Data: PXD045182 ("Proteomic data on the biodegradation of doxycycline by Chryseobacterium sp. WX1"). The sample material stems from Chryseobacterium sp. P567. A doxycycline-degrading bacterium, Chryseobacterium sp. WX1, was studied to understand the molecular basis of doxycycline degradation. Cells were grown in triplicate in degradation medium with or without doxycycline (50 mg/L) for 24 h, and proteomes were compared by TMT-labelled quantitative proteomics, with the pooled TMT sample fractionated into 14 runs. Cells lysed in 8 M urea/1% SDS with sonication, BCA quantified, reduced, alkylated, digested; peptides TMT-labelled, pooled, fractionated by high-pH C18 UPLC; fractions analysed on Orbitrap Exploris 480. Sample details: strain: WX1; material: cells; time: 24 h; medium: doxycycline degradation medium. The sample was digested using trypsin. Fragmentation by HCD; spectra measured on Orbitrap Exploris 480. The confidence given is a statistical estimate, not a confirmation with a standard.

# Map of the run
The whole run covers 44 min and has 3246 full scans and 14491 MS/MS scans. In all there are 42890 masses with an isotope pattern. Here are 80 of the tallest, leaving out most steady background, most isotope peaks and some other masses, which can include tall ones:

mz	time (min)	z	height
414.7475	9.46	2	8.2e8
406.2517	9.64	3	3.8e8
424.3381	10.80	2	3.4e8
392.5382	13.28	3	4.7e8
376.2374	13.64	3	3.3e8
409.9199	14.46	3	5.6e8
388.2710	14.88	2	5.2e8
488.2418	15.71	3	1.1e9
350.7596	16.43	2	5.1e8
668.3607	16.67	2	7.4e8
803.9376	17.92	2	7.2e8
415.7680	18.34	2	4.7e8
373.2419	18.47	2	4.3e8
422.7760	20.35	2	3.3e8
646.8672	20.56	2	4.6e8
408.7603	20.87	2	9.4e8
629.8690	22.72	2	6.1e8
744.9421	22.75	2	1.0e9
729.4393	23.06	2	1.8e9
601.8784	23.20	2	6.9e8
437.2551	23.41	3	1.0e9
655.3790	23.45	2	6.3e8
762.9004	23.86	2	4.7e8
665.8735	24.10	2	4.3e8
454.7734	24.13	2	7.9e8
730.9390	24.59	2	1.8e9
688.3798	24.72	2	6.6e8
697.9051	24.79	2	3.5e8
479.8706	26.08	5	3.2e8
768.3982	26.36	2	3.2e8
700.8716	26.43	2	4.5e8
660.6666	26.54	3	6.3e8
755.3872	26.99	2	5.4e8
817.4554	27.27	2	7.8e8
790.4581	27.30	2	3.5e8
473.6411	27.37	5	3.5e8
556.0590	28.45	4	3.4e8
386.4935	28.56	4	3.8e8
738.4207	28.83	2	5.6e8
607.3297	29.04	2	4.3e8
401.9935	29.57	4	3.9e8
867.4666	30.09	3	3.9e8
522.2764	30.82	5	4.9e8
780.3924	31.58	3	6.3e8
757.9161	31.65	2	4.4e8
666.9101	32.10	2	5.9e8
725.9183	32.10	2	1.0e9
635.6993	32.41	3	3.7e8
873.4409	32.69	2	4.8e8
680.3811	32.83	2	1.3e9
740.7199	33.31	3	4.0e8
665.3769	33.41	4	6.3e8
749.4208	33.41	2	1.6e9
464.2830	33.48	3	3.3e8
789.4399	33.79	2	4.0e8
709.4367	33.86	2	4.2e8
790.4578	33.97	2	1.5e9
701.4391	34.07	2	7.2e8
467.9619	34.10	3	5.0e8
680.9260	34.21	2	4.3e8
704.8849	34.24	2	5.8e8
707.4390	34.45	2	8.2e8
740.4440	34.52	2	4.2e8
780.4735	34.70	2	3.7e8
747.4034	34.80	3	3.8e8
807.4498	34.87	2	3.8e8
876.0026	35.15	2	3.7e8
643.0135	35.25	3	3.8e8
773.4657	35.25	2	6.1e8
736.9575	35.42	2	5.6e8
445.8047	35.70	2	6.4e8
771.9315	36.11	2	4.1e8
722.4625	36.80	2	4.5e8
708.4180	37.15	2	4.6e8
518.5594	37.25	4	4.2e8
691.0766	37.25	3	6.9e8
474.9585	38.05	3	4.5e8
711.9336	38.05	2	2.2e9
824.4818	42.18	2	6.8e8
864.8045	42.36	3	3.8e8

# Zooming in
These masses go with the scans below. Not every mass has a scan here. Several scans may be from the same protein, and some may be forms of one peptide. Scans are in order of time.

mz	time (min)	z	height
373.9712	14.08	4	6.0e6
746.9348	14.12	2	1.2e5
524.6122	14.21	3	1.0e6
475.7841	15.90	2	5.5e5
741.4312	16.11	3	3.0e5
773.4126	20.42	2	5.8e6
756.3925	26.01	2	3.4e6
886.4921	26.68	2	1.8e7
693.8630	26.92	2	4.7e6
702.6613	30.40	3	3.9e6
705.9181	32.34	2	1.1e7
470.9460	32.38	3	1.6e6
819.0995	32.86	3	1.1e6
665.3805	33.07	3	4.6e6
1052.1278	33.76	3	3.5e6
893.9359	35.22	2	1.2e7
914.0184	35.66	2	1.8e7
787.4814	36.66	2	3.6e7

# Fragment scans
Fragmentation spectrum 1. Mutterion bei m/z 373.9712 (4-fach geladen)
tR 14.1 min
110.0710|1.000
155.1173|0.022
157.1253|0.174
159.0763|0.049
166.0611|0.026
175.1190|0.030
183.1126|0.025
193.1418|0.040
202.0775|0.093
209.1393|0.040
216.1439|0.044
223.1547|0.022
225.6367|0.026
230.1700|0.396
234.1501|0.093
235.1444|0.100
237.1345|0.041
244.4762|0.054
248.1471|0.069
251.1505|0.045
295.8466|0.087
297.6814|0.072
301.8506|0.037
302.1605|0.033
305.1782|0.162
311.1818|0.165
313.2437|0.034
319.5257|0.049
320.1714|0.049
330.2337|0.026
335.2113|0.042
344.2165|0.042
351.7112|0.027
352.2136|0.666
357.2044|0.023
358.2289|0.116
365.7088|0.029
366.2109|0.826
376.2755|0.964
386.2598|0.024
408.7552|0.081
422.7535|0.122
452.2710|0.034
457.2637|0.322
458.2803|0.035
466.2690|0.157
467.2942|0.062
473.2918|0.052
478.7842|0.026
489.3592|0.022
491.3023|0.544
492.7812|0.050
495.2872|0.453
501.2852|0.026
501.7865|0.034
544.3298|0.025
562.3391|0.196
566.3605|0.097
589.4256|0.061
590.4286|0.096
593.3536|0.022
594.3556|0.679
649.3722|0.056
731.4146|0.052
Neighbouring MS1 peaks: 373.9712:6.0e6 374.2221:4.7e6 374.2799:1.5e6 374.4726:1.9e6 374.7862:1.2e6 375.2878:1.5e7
Top hit: (+229.16)-QHVHLSADK(+229.16)
Reliability: 99%
Protein: Probable RNA 2'-phosphotransferase (kptA, A0A411DS64, Chryseobacterium indologenes)
Fragment ions: 110.0710 [imm(H)], 159.0763 [SA internal], 209.1393 [HV-28 internal], 223.1547 [HL-28 internal], 230.1700 [intact tag], 237.1345 [HV internal], 244.4762 [b4^3], 248.1471 [b2^2], 251.1505 [HL internal], 297.6814 [b3^2], 311.1818 [b6^3], 330.2337 [a1], 357.2044 [b4-18^2], 358.2289 [b1], 366.2109 [b4^2], 376.2755 [y1], 422.7535 [b5^2], 457.2637 [b6-18^2], 466.2690 [b6^2], 467.2942 [a2], 473.2918 [y2-18], 491.3023 [y2], 492.7812 [b7-18^2], 495.2872 [b2], 501.7865 [b7^2], 544.3298 [y3-18], 562.3391 [y3], 566.3605 [a3], 594.3556 [b3], 649.3722 [y4], 731.4146 [b4]

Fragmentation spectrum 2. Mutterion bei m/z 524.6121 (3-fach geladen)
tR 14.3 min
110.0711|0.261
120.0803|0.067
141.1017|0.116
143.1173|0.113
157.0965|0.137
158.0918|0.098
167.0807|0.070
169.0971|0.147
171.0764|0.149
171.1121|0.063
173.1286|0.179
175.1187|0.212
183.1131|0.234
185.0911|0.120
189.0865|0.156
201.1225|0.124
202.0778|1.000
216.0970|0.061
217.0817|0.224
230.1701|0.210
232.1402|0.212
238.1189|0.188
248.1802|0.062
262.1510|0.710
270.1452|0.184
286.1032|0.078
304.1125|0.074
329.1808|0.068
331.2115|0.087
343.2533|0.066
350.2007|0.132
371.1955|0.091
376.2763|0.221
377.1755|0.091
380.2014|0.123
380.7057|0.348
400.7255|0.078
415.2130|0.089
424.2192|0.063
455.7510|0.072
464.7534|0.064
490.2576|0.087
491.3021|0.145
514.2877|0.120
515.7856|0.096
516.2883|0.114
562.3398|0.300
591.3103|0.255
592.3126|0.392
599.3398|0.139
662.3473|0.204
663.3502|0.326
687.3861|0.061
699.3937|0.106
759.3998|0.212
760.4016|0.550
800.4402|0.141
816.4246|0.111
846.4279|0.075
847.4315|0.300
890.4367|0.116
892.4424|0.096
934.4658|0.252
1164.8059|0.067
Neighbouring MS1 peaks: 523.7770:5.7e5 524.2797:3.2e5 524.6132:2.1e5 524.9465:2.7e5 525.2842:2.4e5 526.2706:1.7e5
Top hit: not identified

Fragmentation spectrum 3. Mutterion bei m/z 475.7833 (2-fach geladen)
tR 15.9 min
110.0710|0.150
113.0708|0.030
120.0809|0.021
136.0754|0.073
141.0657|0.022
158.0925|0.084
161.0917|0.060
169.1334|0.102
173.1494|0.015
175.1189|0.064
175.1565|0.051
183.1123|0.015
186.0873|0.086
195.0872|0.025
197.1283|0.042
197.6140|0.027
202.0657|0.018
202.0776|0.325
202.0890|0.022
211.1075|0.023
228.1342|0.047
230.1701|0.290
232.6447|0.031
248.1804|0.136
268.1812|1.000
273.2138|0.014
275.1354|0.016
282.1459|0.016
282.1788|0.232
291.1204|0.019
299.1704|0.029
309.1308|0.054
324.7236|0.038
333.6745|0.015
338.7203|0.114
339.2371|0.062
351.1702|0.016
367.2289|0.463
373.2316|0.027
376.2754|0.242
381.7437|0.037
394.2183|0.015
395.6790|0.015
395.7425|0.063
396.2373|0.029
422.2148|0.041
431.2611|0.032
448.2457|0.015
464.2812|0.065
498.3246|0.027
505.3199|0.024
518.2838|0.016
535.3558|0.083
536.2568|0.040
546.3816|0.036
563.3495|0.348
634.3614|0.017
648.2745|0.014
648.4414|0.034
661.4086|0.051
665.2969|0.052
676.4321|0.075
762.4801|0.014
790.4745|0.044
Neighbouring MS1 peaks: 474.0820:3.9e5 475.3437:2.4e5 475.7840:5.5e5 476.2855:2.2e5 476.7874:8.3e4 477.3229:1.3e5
Top hit: unassigned

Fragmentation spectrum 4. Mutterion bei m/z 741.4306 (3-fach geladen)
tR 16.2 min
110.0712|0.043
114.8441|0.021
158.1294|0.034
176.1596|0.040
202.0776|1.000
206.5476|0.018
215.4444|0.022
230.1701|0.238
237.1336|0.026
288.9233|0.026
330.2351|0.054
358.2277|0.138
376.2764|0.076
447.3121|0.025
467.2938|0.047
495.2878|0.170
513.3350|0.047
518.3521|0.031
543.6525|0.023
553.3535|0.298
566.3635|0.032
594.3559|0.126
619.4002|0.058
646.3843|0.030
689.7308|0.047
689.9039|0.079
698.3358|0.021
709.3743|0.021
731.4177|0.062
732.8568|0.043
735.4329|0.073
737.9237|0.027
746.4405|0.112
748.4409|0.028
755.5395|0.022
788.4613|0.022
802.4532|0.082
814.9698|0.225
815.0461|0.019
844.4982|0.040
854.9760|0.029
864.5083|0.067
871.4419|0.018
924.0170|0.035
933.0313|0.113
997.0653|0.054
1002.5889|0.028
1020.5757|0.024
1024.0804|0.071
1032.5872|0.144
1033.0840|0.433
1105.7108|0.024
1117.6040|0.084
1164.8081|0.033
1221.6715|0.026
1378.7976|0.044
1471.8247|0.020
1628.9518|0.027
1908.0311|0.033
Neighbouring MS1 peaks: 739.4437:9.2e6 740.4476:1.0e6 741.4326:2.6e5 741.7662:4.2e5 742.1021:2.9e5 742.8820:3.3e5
Compared with scan 1, this peptide measures about 729.41 Da heavier. Shared peaks include that scan's b1, b2, b3, b4 and y1. Shifted by that mass: that scan's y4 to 1378.7976 (y9 here).
Top hit: (+229.16)-QHVHLSADK(+229.16)ETAAK(+229.16)
Reliability: 99%
Protein: Probable RNA 2'-phosphotransferase (kptA, A0A411DS64, Chryseobacterium indologenes)
Fragment ions: 110.0712 [imm(H)], 230.1701 [intact tag], 237.1336 [HV internal], 330.2351 [a1], 358.2277 [b1], 376.2764 [y1], 447.3121 [y2], 467.2938 [a2], 495.2878 [b2], 518.3521 [y3], 543.6525 [y11^3], 553.3535 [y6^2], 566.3635 [a3], 594.3559 [b3], 619.4002 [y4], 646.3843 [y8^2], 689.9039 [y9^2], 731.4177 [b4], 735.4329 [parent-18^3], 737.9237 [b9^2], 746.4405 [y10^2], 748.4409 [y5], 802.4532 [b10^2], 814.9698 [y11^2], 844.4982 [b5], 864.5083 [y12^2], 924.0170 [b13^2], 933.0313 [y13^2], 1105.7108 [y6], 1117.6040 [b8], 1378.7976 [y9], 1628.9518 [y11]

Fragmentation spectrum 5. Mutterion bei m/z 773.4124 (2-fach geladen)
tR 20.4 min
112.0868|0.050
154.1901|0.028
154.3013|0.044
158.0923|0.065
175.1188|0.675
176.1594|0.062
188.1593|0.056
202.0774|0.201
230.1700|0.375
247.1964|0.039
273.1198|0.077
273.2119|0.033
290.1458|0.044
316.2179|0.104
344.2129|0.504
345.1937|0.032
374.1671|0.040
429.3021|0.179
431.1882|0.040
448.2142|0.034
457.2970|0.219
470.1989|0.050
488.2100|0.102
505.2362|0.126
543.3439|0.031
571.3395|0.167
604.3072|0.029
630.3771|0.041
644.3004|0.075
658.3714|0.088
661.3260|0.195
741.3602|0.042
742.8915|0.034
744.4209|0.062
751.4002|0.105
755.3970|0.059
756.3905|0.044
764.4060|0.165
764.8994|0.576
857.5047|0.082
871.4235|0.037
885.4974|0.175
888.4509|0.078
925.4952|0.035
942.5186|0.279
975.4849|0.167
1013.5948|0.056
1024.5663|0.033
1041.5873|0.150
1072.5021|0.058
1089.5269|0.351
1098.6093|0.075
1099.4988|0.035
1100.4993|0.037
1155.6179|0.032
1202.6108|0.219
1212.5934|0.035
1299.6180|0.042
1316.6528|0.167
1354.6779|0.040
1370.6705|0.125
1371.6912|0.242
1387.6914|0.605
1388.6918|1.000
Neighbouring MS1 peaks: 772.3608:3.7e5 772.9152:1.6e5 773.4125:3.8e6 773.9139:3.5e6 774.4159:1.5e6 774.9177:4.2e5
Top hit: (+229.16)-NINSNVGIGGTDR
Reliability: 99%
Protein: C1q domain-containing protein (EU348_10110, A0A411DMK5, Chryseobacterium indologenes)
Fragment ions: 112.0868 [imm(R-17)], 158.0923 [y1-17], 175.1188 [y1], 230.1700 [intact tag], 273.1198 [y2-17], 290.1458 [y2], 316.2179 [a1], 344.2129 [b1], 374.1671 [y3-17], 429.3021 [a2], 431.1882 [y4-17], 448.2142 [y4], 457.2970 [b2], 488.2100 [y5-17], 505.2362 [y5], 543.3439 [a3], 571.3395 [b3], 630.3771 [a4], 658.3714 [b4], 764.4060 [parent-18^2], 764.8994 [parent-17^2], 871.4235 [y9-17], 888.4509 [y9], 975.4849 [y10], 1013.5948 [a8], 1024.5663 [b8-17], 1041.5873 [b8], 1072.5021 [y11-17], 1089.5269 [y11], 1098.6093 [b9], 1202.6108 [y12], 1354.6779 [b12-17]

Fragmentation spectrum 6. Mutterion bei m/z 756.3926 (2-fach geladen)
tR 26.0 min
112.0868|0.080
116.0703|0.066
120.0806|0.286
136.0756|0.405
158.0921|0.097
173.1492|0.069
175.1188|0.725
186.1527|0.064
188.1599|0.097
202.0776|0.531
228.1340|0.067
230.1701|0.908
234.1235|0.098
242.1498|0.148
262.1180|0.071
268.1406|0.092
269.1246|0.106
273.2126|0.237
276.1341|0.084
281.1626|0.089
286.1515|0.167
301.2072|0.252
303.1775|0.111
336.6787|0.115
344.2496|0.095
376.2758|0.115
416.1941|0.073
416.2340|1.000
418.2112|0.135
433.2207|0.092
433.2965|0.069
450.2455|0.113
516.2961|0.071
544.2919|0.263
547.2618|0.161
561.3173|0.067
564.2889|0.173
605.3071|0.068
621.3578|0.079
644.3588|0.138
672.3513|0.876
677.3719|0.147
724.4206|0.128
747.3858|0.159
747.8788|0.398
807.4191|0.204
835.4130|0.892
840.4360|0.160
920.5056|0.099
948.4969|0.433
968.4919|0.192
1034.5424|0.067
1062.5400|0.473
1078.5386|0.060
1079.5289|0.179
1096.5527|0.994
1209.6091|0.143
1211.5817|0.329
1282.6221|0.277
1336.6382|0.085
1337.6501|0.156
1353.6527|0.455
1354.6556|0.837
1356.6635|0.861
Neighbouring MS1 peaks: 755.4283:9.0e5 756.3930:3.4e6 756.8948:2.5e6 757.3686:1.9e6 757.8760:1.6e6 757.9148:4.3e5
Top hit: (+229.16)-ADQQYINFQR
Reliability: 99%
Protein: LemA family protein (EU348_13980, A0A411DPE2, Chryseobacterium indologenes)
Fragment ions: 112.0868 [imm(R-17)], 120.0806 [imm(F)], 136.0756 [imm(Y)], 158.0921 [y1-17], 175.1188 [y1], 228.1340 [IN internal], 230.1701 [intact tag], 234.1235 [NF-28 internal], 262.1180 [NF internal], 273.2126 [a1], 276.1341 [FQ internal], 286.1515 [y2-17], 301.2072 [b1], 303.1775 [y2], 416.2340 [b2], 433.2207 [y3-17], 450.2455 [y3], 516.2961 [a3], 544.2919 [b3], 547.2618 [y4-17], 564.2889 [y4], 644.3588 [a4], 672.3513 [b4], 677.3719 [y5], 747.3858 [parent-18^2], 747.8788 [parent-17^2], 807.4191 [a5], 835.4130 [b5], 840.4360 [y6], 920.5056 [a6], 948.4969 [b6], 968.4919 [y7], 1034.5424 [a7], 1062.5400 [b7], 1079.5289 [y8-17], 1096.5527 [y8], 1209.6091 [b8], 1211.5817 [y9]

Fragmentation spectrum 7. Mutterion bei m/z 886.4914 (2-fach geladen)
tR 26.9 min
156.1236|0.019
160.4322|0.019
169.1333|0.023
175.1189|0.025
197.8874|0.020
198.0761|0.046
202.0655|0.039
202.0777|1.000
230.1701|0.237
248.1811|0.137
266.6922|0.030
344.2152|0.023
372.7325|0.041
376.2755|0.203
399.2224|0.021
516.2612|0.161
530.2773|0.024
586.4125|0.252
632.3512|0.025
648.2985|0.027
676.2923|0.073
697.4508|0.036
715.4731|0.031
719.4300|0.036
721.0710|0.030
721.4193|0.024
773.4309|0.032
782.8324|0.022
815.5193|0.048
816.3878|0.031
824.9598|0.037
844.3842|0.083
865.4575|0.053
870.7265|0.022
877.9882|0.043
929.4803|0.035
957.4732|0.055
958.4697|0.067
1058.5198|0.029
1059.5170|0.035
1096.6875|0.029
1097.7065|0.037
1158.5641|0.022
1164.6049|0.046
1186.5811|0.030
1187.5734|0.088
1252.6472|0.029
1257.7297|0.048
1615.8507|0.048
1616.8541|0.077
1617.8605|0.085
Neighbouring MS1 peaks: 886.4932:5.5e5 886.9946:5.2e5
Top hit: (+229.16)-GGGDC(+57.02)PAITQPIK(+229.16)
Reliability: 99%
Protein: Uncharacterized protein (EU348_16825, A0A411DQW5, Chryseobacterium indologenes)
Fragment ions: 230.1701 [intact tag], 344.2152 [b2], 376.2755 [y1], 516.2612 [b4], 586.4125 [y3], 648.2985 [a5], 676.2923 [b5], 697.4508 [y4-17], 815.5193 [y5], 816.3878 [a7], 844.3842 [b7], 877.9882 [parent-17^2], 957.4732 [b8], 958.4697 [b8 13C], 1058.5198 [b9], 1059.5170 [b9 13C], 1096.6875 [y8], 1186.5811 [b10]

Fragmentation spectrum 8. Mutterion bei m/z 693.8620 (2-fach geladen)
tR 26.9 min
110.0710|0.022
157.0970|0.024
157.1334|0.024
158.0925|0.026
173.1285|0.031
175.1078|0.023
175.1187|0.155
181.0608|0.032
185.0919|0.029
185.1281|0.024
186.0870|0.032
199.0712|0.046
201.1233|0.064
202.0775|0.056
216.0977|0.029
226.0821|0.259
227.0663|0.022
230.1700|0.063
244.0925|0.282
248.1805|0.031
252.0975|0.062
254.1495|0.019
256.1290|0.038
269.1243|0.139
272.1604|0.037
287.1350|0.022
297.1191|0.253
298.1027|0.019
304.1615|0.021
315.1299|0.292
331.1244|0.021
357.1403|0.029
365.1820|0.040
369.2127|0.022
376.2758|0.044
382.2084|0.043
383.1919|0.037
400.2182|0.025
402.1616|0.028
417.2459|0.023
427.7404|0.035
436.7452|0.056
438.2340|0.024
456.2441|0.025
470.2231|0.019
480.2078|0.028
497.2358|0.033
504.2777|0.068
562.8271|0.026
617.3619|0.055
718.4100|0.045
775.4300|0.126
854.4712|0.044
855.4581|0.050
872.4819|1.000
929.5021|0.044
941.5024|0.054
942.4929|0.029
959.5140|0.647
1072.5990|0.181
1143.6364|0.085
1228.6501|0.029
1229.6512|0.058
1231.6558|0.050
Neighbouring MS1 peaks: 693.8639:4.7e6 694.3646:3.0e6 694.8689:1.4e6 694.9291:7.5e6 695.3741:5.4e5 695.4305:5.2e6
Top hit: ENALSPGTLSLER
Reliability: 99%
Protein: SAM-dependent methyltransferase (EG352_01835, A0A4U8VSC6, Chryseobacterium indologenes)
Fragment ions: 157.0970 [SP-28 internal], 157.1334 [AL-28 internal], 158.0925 [y1-17], 173.1285 [LS-28 internal], 175.1187 [y1], 185.0919 [SP internal], 185.1281 [AL internal], 186.0870 [NA internal], 201.1233 [LS internal], 216.0977 [a2], 226.0821 [b2-18], 227.0663 [b2-17], 244.0925 [b2], 254.1495 [ALS-18 internal], 256.1290 [PGT internal], 272.1604 [ALS internal], 287.1350 [a3], 297.1191 [b3-18], 298.1027 [b3-17], 304.1615 [y2], 315.1299 [b3], 369.2127 [ALSP internal], 400.2182 [y3-17], 417.2459 [y3], 427.7404 [y8-18^2], 436.7452 [y8^2], 456.2441 [PGTLS internal], 497.2358 [b5-18], 504.2777 [y4], 617.3619 [y5], 718.4100 [y6], 775.4300 [y7], 854.4712 [y8-18], 855.4581 [y8-17], 872.4819 [y8], 941.5024 [y9-18], 942.4929 [y9-17], 959.5140 [y9], 1072.5990 [y10], 1143.6364 [y11]

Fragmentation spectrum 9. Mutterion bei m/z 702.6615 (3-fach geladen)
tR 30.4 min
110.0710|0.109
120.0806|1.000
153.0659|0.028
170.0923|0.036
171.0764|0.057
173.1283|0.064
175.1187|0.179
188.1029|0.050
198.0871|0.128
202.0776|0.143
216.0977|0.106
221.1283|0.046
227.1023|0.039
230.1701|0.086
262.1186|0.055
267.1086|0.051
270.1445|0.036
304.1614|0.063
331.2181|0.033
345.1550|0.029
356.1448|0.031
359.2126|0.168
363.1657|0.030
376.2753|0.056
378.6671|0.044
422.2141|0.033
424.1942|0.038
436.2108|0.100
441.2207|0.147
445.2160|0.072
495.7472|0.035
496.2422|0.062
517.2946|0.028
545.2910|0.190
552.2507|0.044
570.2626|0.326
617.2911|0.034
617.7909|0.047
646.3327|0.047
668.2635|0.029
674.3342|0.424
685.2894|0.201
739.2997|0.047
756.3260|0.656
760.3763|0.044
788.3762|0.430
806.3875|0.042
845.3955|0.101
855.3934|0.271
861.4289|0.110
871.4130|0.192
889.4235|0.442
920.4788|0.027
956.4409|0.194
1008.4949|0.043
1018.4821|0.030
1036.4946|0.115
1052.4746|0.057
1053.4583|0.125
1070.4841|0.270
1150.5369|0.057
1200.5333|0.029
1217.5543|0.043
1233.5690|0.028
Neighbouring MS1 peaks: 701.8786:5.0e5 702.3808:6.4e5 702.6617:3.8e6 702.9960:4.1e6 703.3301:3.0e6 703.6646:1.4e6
Top hit: (+229.16)-EWENTFNTVADEHER
Reliability: 99%
Protein: NAD(P)/FAD-dependent oxidoreductase (EU348_12930, A0A411DNT7, Chryseobacterium indologenes)
Fragment ions: 110.0710 [imm(H)], 120.0806 [imm(F)], 175.1187 [y1], 188.1029 [NT-28 internal], 198.0871 [NT-18 internal], 216.0977 [NT internal], 230.1701 [intact tag], 262.1186 [FN internal], 267.1086 [EH internal], 304.1614 [y2], 331.2181 [a1], 345.1550 [NTF-18 internal], 359.2126 [b1], 363.1657 [NTF internal], 378.6671 [y6^2], 424.1942 [y3-17], 441.2207 [y3], 517.2946 [a2], 545.2910 [b2], 552.2507 [y4-18], 570.2626 [y4], 646.3327 [a3], 668.2635 [y5-17], 674.3342 [b3], 685.2894 [y5], 739.2997 [y6-17], 756.3260 [y6], 788.3762 [b4], 855.3934 [y7], 861.4289 [a5], 871.4130 [b5-18], 889.4235 [b5], 956.4409 [y8], 1008.4949 [a6], 1018.4821 [b6-18], 1036.4946 [b6], 1052.4746 [y9-18], 1053.4583 [y9-17], 1070.4841 [y9], 1150.5369 [b7], 1200.5333 [y10-17], 1217.5543 [y10], 1233.5690 [b8-18]

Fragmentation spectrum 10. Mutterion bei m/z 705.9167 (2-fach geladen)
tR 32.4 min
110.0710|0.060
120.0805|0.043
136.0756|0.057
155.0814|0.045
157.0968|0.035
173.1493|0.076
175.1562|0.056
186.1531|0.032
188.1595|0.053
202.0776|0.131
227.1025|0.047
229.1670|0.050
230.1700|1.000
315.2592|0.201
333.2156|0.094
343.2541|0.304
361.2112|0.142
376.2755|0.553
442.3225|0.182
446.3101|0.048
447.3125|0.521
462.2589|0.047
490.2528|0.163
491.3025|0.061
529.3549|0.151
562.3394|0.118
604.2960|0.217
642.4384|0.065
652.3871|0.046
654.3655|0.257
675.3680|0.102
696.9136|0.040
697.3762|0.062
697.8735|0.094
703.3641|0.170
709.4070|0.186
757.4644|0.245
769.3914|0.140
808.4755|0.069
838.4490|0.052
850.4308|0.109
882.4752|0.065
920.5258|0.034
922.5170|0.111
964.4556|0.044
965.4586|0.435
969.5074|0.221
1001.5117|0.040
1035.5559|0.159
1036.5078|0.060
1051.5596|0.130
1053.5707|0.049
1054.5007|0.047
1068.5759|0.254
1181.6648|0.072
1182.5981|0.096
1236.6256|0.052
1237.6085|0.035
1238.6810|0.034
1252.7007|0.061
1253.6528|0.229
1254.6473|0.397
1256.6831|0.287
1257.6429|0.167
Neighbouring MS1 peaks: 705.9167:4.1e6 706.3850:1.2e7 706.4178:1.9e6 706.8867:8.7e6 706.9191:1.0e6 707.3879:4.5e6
Top hit: (+229.16)-IVSIDYDK(+229.16)
Reliability: 99%
Protein: Uncharacterized protein (EU348_16825, A0A411DQW5, Chryseobacterium indologenes)
Fragment ions: 136.0756 [imm(Y)], 230.1700 [intact tag], 315.2592 [a1], 343.2541 [b1], 376.2755 [y1], 442.3225 [b2], 491.3025 [y2], 529.3549 [b3], 642.4384 [b4], 654.3655 [y3], 696.9136 [parent-18^2], 757.4644 [b5], 769.3914 [y4], 882.4752 [y5], 920.5258 [b6], 969.5074 [y6], 1035.5559 [b7], 1051.5596 [y7-17], 1068.5759 [y7]

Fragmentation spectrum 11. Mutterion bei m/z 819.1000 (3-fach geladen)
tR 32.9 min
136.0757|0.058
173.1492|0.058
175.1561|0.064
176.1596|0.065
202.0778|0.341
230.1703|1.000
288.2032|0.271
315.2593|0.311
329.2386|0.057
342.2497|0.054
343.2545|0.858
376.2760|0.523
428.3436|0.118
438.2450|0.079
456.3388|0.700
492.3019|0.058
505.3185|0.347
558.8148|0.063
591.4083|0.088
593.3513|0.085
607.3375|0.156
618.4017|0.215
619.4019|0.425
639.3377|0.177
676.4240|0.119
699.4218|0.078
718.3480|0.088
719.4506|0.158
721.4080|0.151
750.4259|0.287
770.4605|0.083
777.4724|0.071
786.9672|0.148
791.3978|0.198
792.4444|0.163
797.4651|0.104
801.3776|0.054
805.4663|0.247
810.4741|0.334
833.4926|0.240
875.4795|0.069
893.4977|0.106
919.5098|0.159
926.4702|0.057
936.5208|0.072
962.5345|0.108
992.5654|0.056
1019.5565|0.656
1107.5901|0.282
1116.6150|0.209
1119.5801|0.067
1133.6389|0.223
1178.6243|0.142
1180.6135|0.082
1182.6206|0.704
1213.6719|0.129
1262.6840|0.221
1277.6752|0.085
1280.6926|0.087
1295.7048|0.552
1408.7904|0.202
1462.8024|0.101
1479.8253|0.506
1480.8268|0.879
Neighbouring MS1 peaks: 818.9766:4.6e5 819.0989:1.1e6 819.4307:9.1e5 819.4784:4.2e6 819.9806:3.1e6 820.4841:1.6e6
Top hit: (+229.16)-VYTQATVDAPPM(+15.99)SVPHLDLR
Reliability: 99%
Protein: Probable malate:quinone oxidoreductase (mqo, A0A411DPT8, Chryseobacterium indologenes)
Fragment ions: 136.0757 [imm(Y)], 230.1703 [intact tag], 288.2032 [y2], 329.2386 [b1], 492.3019 [b2], 593.3513 [b3], 607.3375 [y11-64^2], 639.3377 [y11^2], 721.4080 [b4], 750.4259 [y6], 792.4444 [b5], 875.4795 [b6-18], 893.4977 [b6], 936.5208 [y8], 992.5654 [b7], 1107.5901 [b8], 1116.6150 [y10-64], 1178.6243 [b9], 1180.6135 [y10], 1213.6719 [y11-64], 1277.6752 [y11]
Probable second peptide in the scan: (+229.16)-LLYGENTIEK(+229.16) [z=2] - 376.2760 [y1], 456.3388 [b2], 505.3185 [y2], 618.4017 [y3], 619.4019 [b3], 676.4240 [b4], 719.4506 [y4], 805.4663 [b5], 833.4926 [y5], 919.5098 [b6], 962.5345 [y6], 1019.5565 [y7], 1133.6389 [b8], 1182.6206 [y8], 1262.6840 [b9], 1295.7048 [y9]

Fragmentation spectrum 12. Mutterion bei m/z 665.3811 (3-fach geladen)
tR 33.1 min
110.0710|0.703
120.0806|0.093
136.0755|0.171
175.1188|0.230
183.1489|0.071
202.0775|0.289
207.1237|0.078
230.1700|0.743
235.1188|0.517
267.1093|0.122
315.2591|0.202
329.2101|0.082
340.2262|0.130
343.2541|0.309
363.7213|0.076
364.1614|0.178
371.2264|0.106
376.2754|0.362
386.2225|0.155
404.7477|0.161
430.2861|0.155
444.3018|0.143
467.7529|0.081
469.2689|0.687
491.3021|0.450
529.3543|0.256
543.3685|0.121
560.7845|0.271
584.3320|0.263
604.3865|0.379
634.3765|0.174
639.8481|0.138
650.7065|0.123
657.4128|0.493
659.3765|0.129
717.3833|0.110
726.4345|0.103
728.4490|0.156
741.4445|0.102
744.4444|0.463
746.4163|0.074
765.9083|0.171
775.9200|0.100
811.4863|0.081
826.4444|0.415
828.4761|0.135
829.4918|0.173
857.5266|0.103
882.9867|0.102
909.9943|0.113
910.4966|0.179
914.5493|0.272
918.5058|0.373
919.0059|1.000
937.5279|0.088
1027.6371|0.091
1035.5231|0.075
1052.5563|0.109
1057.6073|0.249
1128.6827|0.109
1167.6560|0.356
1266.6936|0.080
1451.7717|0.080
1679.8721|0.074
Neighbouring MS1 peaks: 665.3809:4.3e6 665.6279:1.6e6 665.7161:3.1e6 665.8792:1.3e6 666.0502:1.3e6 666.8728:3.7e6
Top hit: (+229.16)-ITVNATIDEEFK(+229.16)R
Reliability: 99%
Protein: tRNA pseudouridine synthase C (EU348_17930, A0A411DRJ8, Chryseobacterium indologenes)
Fragment ions: 120.0806 [imm(F)], 175.1188 [y1], 230.1700 [intact tag], 315.2591 [a1], 340.2262 [y3^2], 343.2541 [b1], 404.7477 [y4^2], 444.3018 [b2], 469.2689 [y5^2], 543.3685 [b3], 634.3765 [EFK(+229.16) internal], 657.4128 [b4], 659.3765 [parent-18^3], 717.3833 [y10-18^2], 728.4490 [b5], 775.9200 [y11^2], 811.4863 [b6-18], 826.4444 [y12^2], 829.4918 [b6], 937.5279 [y5], 1035.5231 [y6-17], 1052.5563 [y6], 1057.6073 [b8], 1266.6936 [y8], 1451.7717 [y10]

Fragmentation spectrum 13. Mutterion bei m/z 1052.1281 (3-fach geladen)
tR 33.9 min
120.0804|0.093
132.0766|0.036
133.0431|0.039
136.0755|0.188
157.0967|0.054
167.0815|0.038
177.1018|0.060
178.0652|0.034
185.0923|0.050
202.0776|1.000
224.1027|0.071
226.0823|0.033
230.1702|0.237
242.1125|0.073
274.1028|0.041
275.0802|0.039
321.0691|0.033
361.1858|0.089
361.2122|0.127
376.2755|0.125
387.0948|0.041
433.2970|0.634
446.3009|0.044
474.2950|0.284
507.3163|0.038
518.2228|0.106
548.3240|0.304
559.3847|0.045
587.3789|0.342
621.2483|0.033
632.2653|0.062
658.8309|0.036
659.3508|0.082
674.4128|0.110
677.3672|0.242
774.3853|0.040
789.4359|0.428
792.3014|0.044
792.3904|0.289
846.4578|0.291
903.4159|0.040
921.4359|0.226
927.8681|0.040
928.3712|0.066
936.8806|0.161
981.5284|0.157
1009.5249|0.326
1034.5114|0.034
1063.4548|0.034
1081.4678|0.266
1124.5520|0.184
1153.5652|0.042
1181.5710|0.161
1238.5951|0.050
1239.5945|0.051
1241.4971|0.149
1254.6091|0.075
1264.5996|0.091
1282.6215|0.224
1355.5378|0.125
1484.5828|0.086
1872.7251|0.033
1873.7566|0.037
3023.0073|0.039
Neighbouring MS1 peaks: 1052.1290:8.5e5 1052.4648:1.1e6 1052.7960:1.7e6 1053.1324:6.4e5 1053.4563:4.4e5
Top hit: (+229.16)-MIISDGYN(+0.98)GTPSGFENC(+57.02)C(+57.02)EDEDGK(+229.16)
Reliability: 99%
Protein: dCMP deaminase family protein (EU348_13075, A0A411DNW6, Chryseobacterium indologenes)
Fragment ions: 120.0804 [imm(F)], 133.0431 [imm(C(cam))], 136.0755 [imm(Y)], 157.0967 [PS-28 internal], 167.0815 [PS-18 internal], 185.0923 [PS internal], 224.1027 [PSG-18 internal], 230.1702 [intact tag], 242.1125 [PSG internal], 274.1028 [N(+0.98)GT internal], 275.0802 [NC(+57.02) internal], 321.0691 [C(+57.02)C(+57.02) internal], 361.2122 [b1], 376.2755 [y1], 433.2970 [y2], 446.3009 [a2], 474.2950 [b2], 518.2228 [PSGFE internal], 548.3240 [y3], 559.3847 [a3], 587.3789 [b3], 621.2483 [y8^2], 632.2653 [PSGFEN internal], 659.3508 [y4-18], 674.4128 [b4], 677.3672 [y4], 774.3853 [y5-18], 789.4359 [b5], 792.3904 [y5], 846.4578 [b6], 921.4359 [y6], 927.8681 [y14-18^2], 928.3712 [y14-17^2], 936.8806 [y14^2], 981.5284 [a7], 1009.5249 [b7], 1063.4548 [y7-18], 1081.4678 [y7], 1124.5520 [b8], 1181.5710 [b9], 1241.4971 [y8], 1264.5996 [b10-18], 1282.6215 [b10], 1355.5378 [y9], 1484.5828 [y10]

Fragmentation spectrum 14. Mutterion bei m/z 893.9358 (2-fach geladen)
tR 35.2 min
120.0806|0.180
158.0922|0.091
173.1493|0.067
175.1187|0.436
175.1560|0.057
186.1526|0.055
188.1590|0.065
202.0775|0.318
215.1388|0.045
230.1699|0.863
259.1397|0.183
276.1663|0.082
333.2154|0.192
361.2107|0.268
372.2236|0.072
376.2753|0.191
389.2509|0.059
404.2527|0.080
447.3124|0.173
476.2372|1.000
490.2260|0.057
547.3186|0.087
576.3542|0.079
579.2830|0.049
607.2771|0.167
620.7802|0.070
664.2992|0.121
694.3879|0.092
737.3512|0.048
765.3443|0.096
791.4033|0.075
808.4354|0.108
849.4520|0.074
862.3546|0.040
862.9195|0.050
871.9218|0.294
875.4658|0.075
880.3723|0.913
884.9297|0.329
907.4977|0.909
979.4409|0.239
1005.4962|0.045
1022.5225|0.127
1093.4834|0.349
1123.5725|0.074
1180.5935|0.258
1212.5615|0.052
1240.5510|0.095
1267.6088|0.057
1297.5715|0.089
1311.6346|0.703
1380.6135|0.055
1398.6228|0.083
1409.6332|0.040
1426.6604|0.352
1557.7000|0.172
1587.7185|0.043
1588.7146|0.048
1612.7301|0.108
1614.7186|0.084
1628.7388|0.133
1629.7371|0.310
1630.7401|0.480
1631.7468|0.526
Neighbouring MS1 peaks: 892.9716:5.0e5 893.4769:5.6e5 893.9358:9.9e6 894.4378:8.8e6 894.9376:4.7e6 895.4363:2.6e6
Top hit: (+229.16)-MDMGTDVNFGTLTR
Reliability: 99%
Protein: Probable malate:quinone oxidoreductase (mqo, A0A411DPT8, Chryseobacterium indologenes)
Fragment ions: 120.0806 [imm(F)], 158.0922 [y1-17], 175.1187 [y1], 215.1388 [TL internal], 230.1699 [intact tag], 259.1397 [y2-17], 276.1663 [y2], 333.2154 [a1], 361.2107 [b1], 372.2236 [y3-17], 389.2509 [y3], 476.2372 [b2], 547.3186 [y5], 579.2830 [a3], 607.2771 [b3], 664.2992 [b4], 694.3879 [y6], 737.3512 [a5], 765.3443 [b5], 791.4033 [y7-17], 808.4354 [y7], 862.3546 [b6-18], 880.3723 [b6], 884.9297 [parent-18^2], 907.4977 [y8], 979.4409 [b7], 1005.4962 [y9-17], 1022.5225 [y9], 1093.4834 [b8], 1123.5725 [y10], 1180.5935 [y11], 1212.5615 [a9], 1240.5510 [b9], 1297.5715 [b10], 1311.6346 [y12], 1380.6135 [b11-18], 1398.6228 [b11], 1409.6332 [y13-17], 1426.6604 [y13]

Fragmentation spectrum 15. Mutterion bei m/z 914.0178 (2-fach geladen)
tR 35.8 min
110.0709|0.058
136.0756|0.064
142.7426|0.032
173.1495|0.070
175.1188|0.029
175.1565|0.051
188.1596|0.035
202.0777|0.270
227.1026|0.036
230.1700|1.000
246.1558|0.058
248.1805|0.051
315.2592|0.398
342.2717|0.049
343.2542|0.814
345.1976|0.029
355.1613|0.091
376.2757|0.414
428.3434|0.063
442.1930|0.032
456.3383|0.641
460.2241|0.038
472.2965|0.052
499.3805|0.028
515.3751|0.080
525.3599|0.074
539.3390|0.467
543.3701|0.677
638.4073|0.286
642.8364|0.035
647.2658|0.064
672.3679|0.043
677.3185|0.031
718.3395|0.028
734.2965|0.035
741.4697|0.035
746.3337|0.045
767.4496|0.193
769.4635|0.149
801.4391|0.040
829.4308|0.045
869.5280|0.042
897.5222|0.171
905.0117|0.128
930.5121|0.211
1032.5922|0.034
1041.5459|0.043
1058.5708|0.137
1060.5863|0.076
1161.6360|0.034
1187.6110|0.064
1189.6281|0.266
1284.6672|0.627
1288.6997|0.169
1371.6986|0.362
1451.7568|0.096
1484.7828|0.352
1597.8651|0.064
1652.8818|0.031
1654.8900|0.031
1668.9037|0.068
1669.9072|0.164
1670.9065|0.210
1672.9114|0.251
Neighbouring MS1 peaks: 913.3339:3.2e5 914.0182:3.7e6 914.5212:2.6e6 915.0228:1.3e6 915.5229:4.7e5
Top hit: (+229.16)-ILSPEQYEVYK(+229.16)
Reliability: 99%
Protein: Uncharacterized protein (EU348_09450, A0A411DM05, Chryseobacterium indologenes)
Fragment ions: 136.0756 [imm(Y)], 227.1026 [PE internal], 230.1700 [intact tag], 315.2592 [a1], 343.2542 [b1], 355.1613 [PEQ internal], 376.2757 [y1], 428.3434 [a2], 442.1930 [SPEQ internal], 456.3383 [b2], 515.3751 [a3], 525.3599 [b3-18], 539.3390 [y2], 543.3701 [b3], 638.4073 [y3], 642.8364 [y8^2], 647.2658 [PEQYE internal], 741.4697 [a5], 746.3337 [PEQYEV internal], 767.4496 [y4], 769.4635 [b5], 869.5280 [a6], 897.5222 [b6], 905.0117 [parent-18^2], 930.5121 [y5], 1032.5922 [a7], 1041.5459 [y6-17], 1058.5708 [y6], 1060.5863 [b7], 1161.6360 [a8], 1187.6110 [y7], 1189.6281 [b8], 1284.6672 [y8], 1288.6997 [b9], 1371.6986 [y9], 1451.7568 [b10], 1484.7828 [y10]

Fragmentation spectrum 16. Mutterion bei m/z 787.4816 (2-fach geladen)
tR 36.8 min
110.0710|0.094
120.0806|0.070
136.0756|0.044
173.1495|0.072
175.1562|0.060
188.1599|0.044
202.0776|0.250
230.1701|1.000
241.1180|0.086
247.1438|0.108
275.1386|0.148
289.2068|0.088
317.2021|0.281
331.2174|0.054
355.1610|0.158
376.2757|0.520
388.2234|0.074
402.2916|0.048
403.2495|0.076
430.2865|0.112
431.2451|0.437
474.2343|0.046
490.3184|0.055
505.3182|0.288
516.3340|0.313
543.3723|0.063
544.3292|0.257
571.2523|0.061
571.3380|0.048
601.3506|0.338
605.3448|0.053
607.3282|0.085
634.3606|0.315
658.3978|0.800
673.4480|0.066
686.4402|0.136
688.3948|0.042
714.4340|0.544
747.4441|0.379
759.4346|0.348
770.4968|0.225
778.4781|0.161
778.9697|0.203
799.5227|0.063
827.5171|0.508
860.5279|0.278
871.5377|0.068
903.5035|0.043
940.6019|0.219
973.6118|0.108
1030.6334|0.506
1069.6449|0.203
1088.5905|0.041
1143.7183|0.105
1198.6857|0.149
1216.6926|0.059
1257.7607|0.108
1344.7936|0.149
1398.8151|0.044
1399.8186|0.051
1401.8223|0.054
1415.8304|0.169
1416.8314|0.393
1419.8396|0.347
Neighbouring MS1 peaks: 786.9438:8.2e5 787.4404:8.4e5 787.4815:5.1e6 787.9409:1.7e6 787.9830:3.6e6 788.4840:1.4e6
Top hit: (+229.16)-SNIGLIIEEK(+229.16)
Reliability: 99%
Protein: Pirin family protein (EG352_20040, A0AAD1DWT9, Chryseobacterium indologenes)
Fragment ions: 230.1701 [intact tag], 289.2068 [a1], 317.2021 [b1], 376.2757 [y1], 403.2495 [a2], 431.2451 [b2], 505.3182 [y2], 516.3340 [a3], 544.3292 [b3], 601.3506 [b4], 634.3606 [y3], 686.4402 [a5], 714.4340 [b5], 747.4441 [y4], 778.4781 [parent-18^2], 778.9697 [parent-17^2], 799.5227 [a6], 827.5171 [b6], 860.5279 [y5], 940.6019 [b7], 973.6118 [y6], 1030.6334 [y7], 1069.6449 [b8], 1143.7183 [y8], 1198.6857 [b9], 1257.7607 [y9]

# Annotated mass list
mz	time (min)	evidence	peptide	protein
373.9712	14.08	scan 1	(+229.16)-QHVHLSADK(+229.16)	kptA
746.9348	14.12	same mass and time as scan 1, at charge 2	(+229.16)-QHVHLSADK(+229.16)	kptA
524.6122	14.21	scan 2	unassigned	-
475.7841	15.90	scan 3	unassigned	-
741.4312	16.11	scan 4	(+229.16)-QHVHLSADK(+229.16)ETAAK(+229.16)	kptA
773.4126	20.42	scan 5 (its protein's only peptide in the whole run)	(+229.16)-NINSNVGIGGTDR	C1q domain-containing protein (A0A411DMK5) (rests on one peptide)
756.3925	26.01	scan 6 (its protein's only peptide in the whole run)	(+229.16)-ADQQYINFQR	LemA family protein (A0A411DPE2) (rests on one peptide)
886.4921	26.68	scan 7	(+229.16)-GGGDC(+57.02)PAITQPIK(+229.16)	Uncharacterized protein (A0A411DQW5)
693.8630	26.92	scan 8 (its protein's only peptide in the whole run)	ENALSPGTLSLER	SAM-dependent methyltransferase (A0A4U8VSC6) (rests on one peptide)
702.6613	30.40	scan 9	(+229.16)-EWENTFNTVADEHER	NAD(P)/FAD-dependent oxidoreductase (A0A411DNT7)
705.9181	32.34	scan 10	(+229.16)-IVSIDYDK(+229.16)	Uncharacterized protein (A0A411DQW5)
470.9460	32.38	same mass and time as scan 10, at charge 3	(+229.16)-IVSIDYDK(+229.16)	Uncharacterized protein (A0A411DQW5)
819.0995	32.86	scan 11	(+229.16)-VYTQATVDAPPM(+15.99)SVPHLDLR	mqo
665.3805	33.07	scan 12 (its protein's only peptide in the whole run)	(+229.16)-ITVNATIDEEFK(+229.16)R	tRNA pseudouridine synthase C (A0A411DRJ8) (rests on one peptide)
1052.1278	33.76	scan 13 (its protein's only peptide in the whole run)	(+229.16)-MIISDGYN(+0.98)GTPSGFENC(+57.02)C(+57.02)EDEDGK(+229.16)	dCMP deaminase family protein (A0A411DNW6) (rests on one peptide)
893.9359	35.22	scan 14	(+229.16)-MDMGTDVNFGTLTR	mqo
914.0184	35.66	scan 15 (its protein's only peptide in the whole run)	(+229.16)-ILSPEQYEVYK(+229.16)	Uncharacterized protein (A0A411DM05) (rests on one peptide)
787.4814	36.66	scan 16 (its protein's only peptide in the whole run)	(+229.16)-SNIGLIIEEK(+229.16)	Pirin family protein (A0AAD1DWT9) (rests on one peptide)

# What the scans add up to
- Scans 1 and 4: 2 peptides of Probable RNA 2'-phosphotransferase (kptA, A0A411DS64, Chryseobacterium indologenes). These scans cover residues 122-135 of its 180 residues.
- Scans 7 and 10: 2 peptides of Uncharacterized protein (EU348_16825, A0A411DQW5, Chryseobacterium indologenes). These scans cover residues 44-51 and 87-99 of its 163 residues.
- Scans 11 and 14: 2 peptides of Probable malate:quinone oxidoreductase (mqo, A0A411DPT8, Chryseobacterium indologenes). These scans cover residues 182-195 and 294-313 of its 501 residues.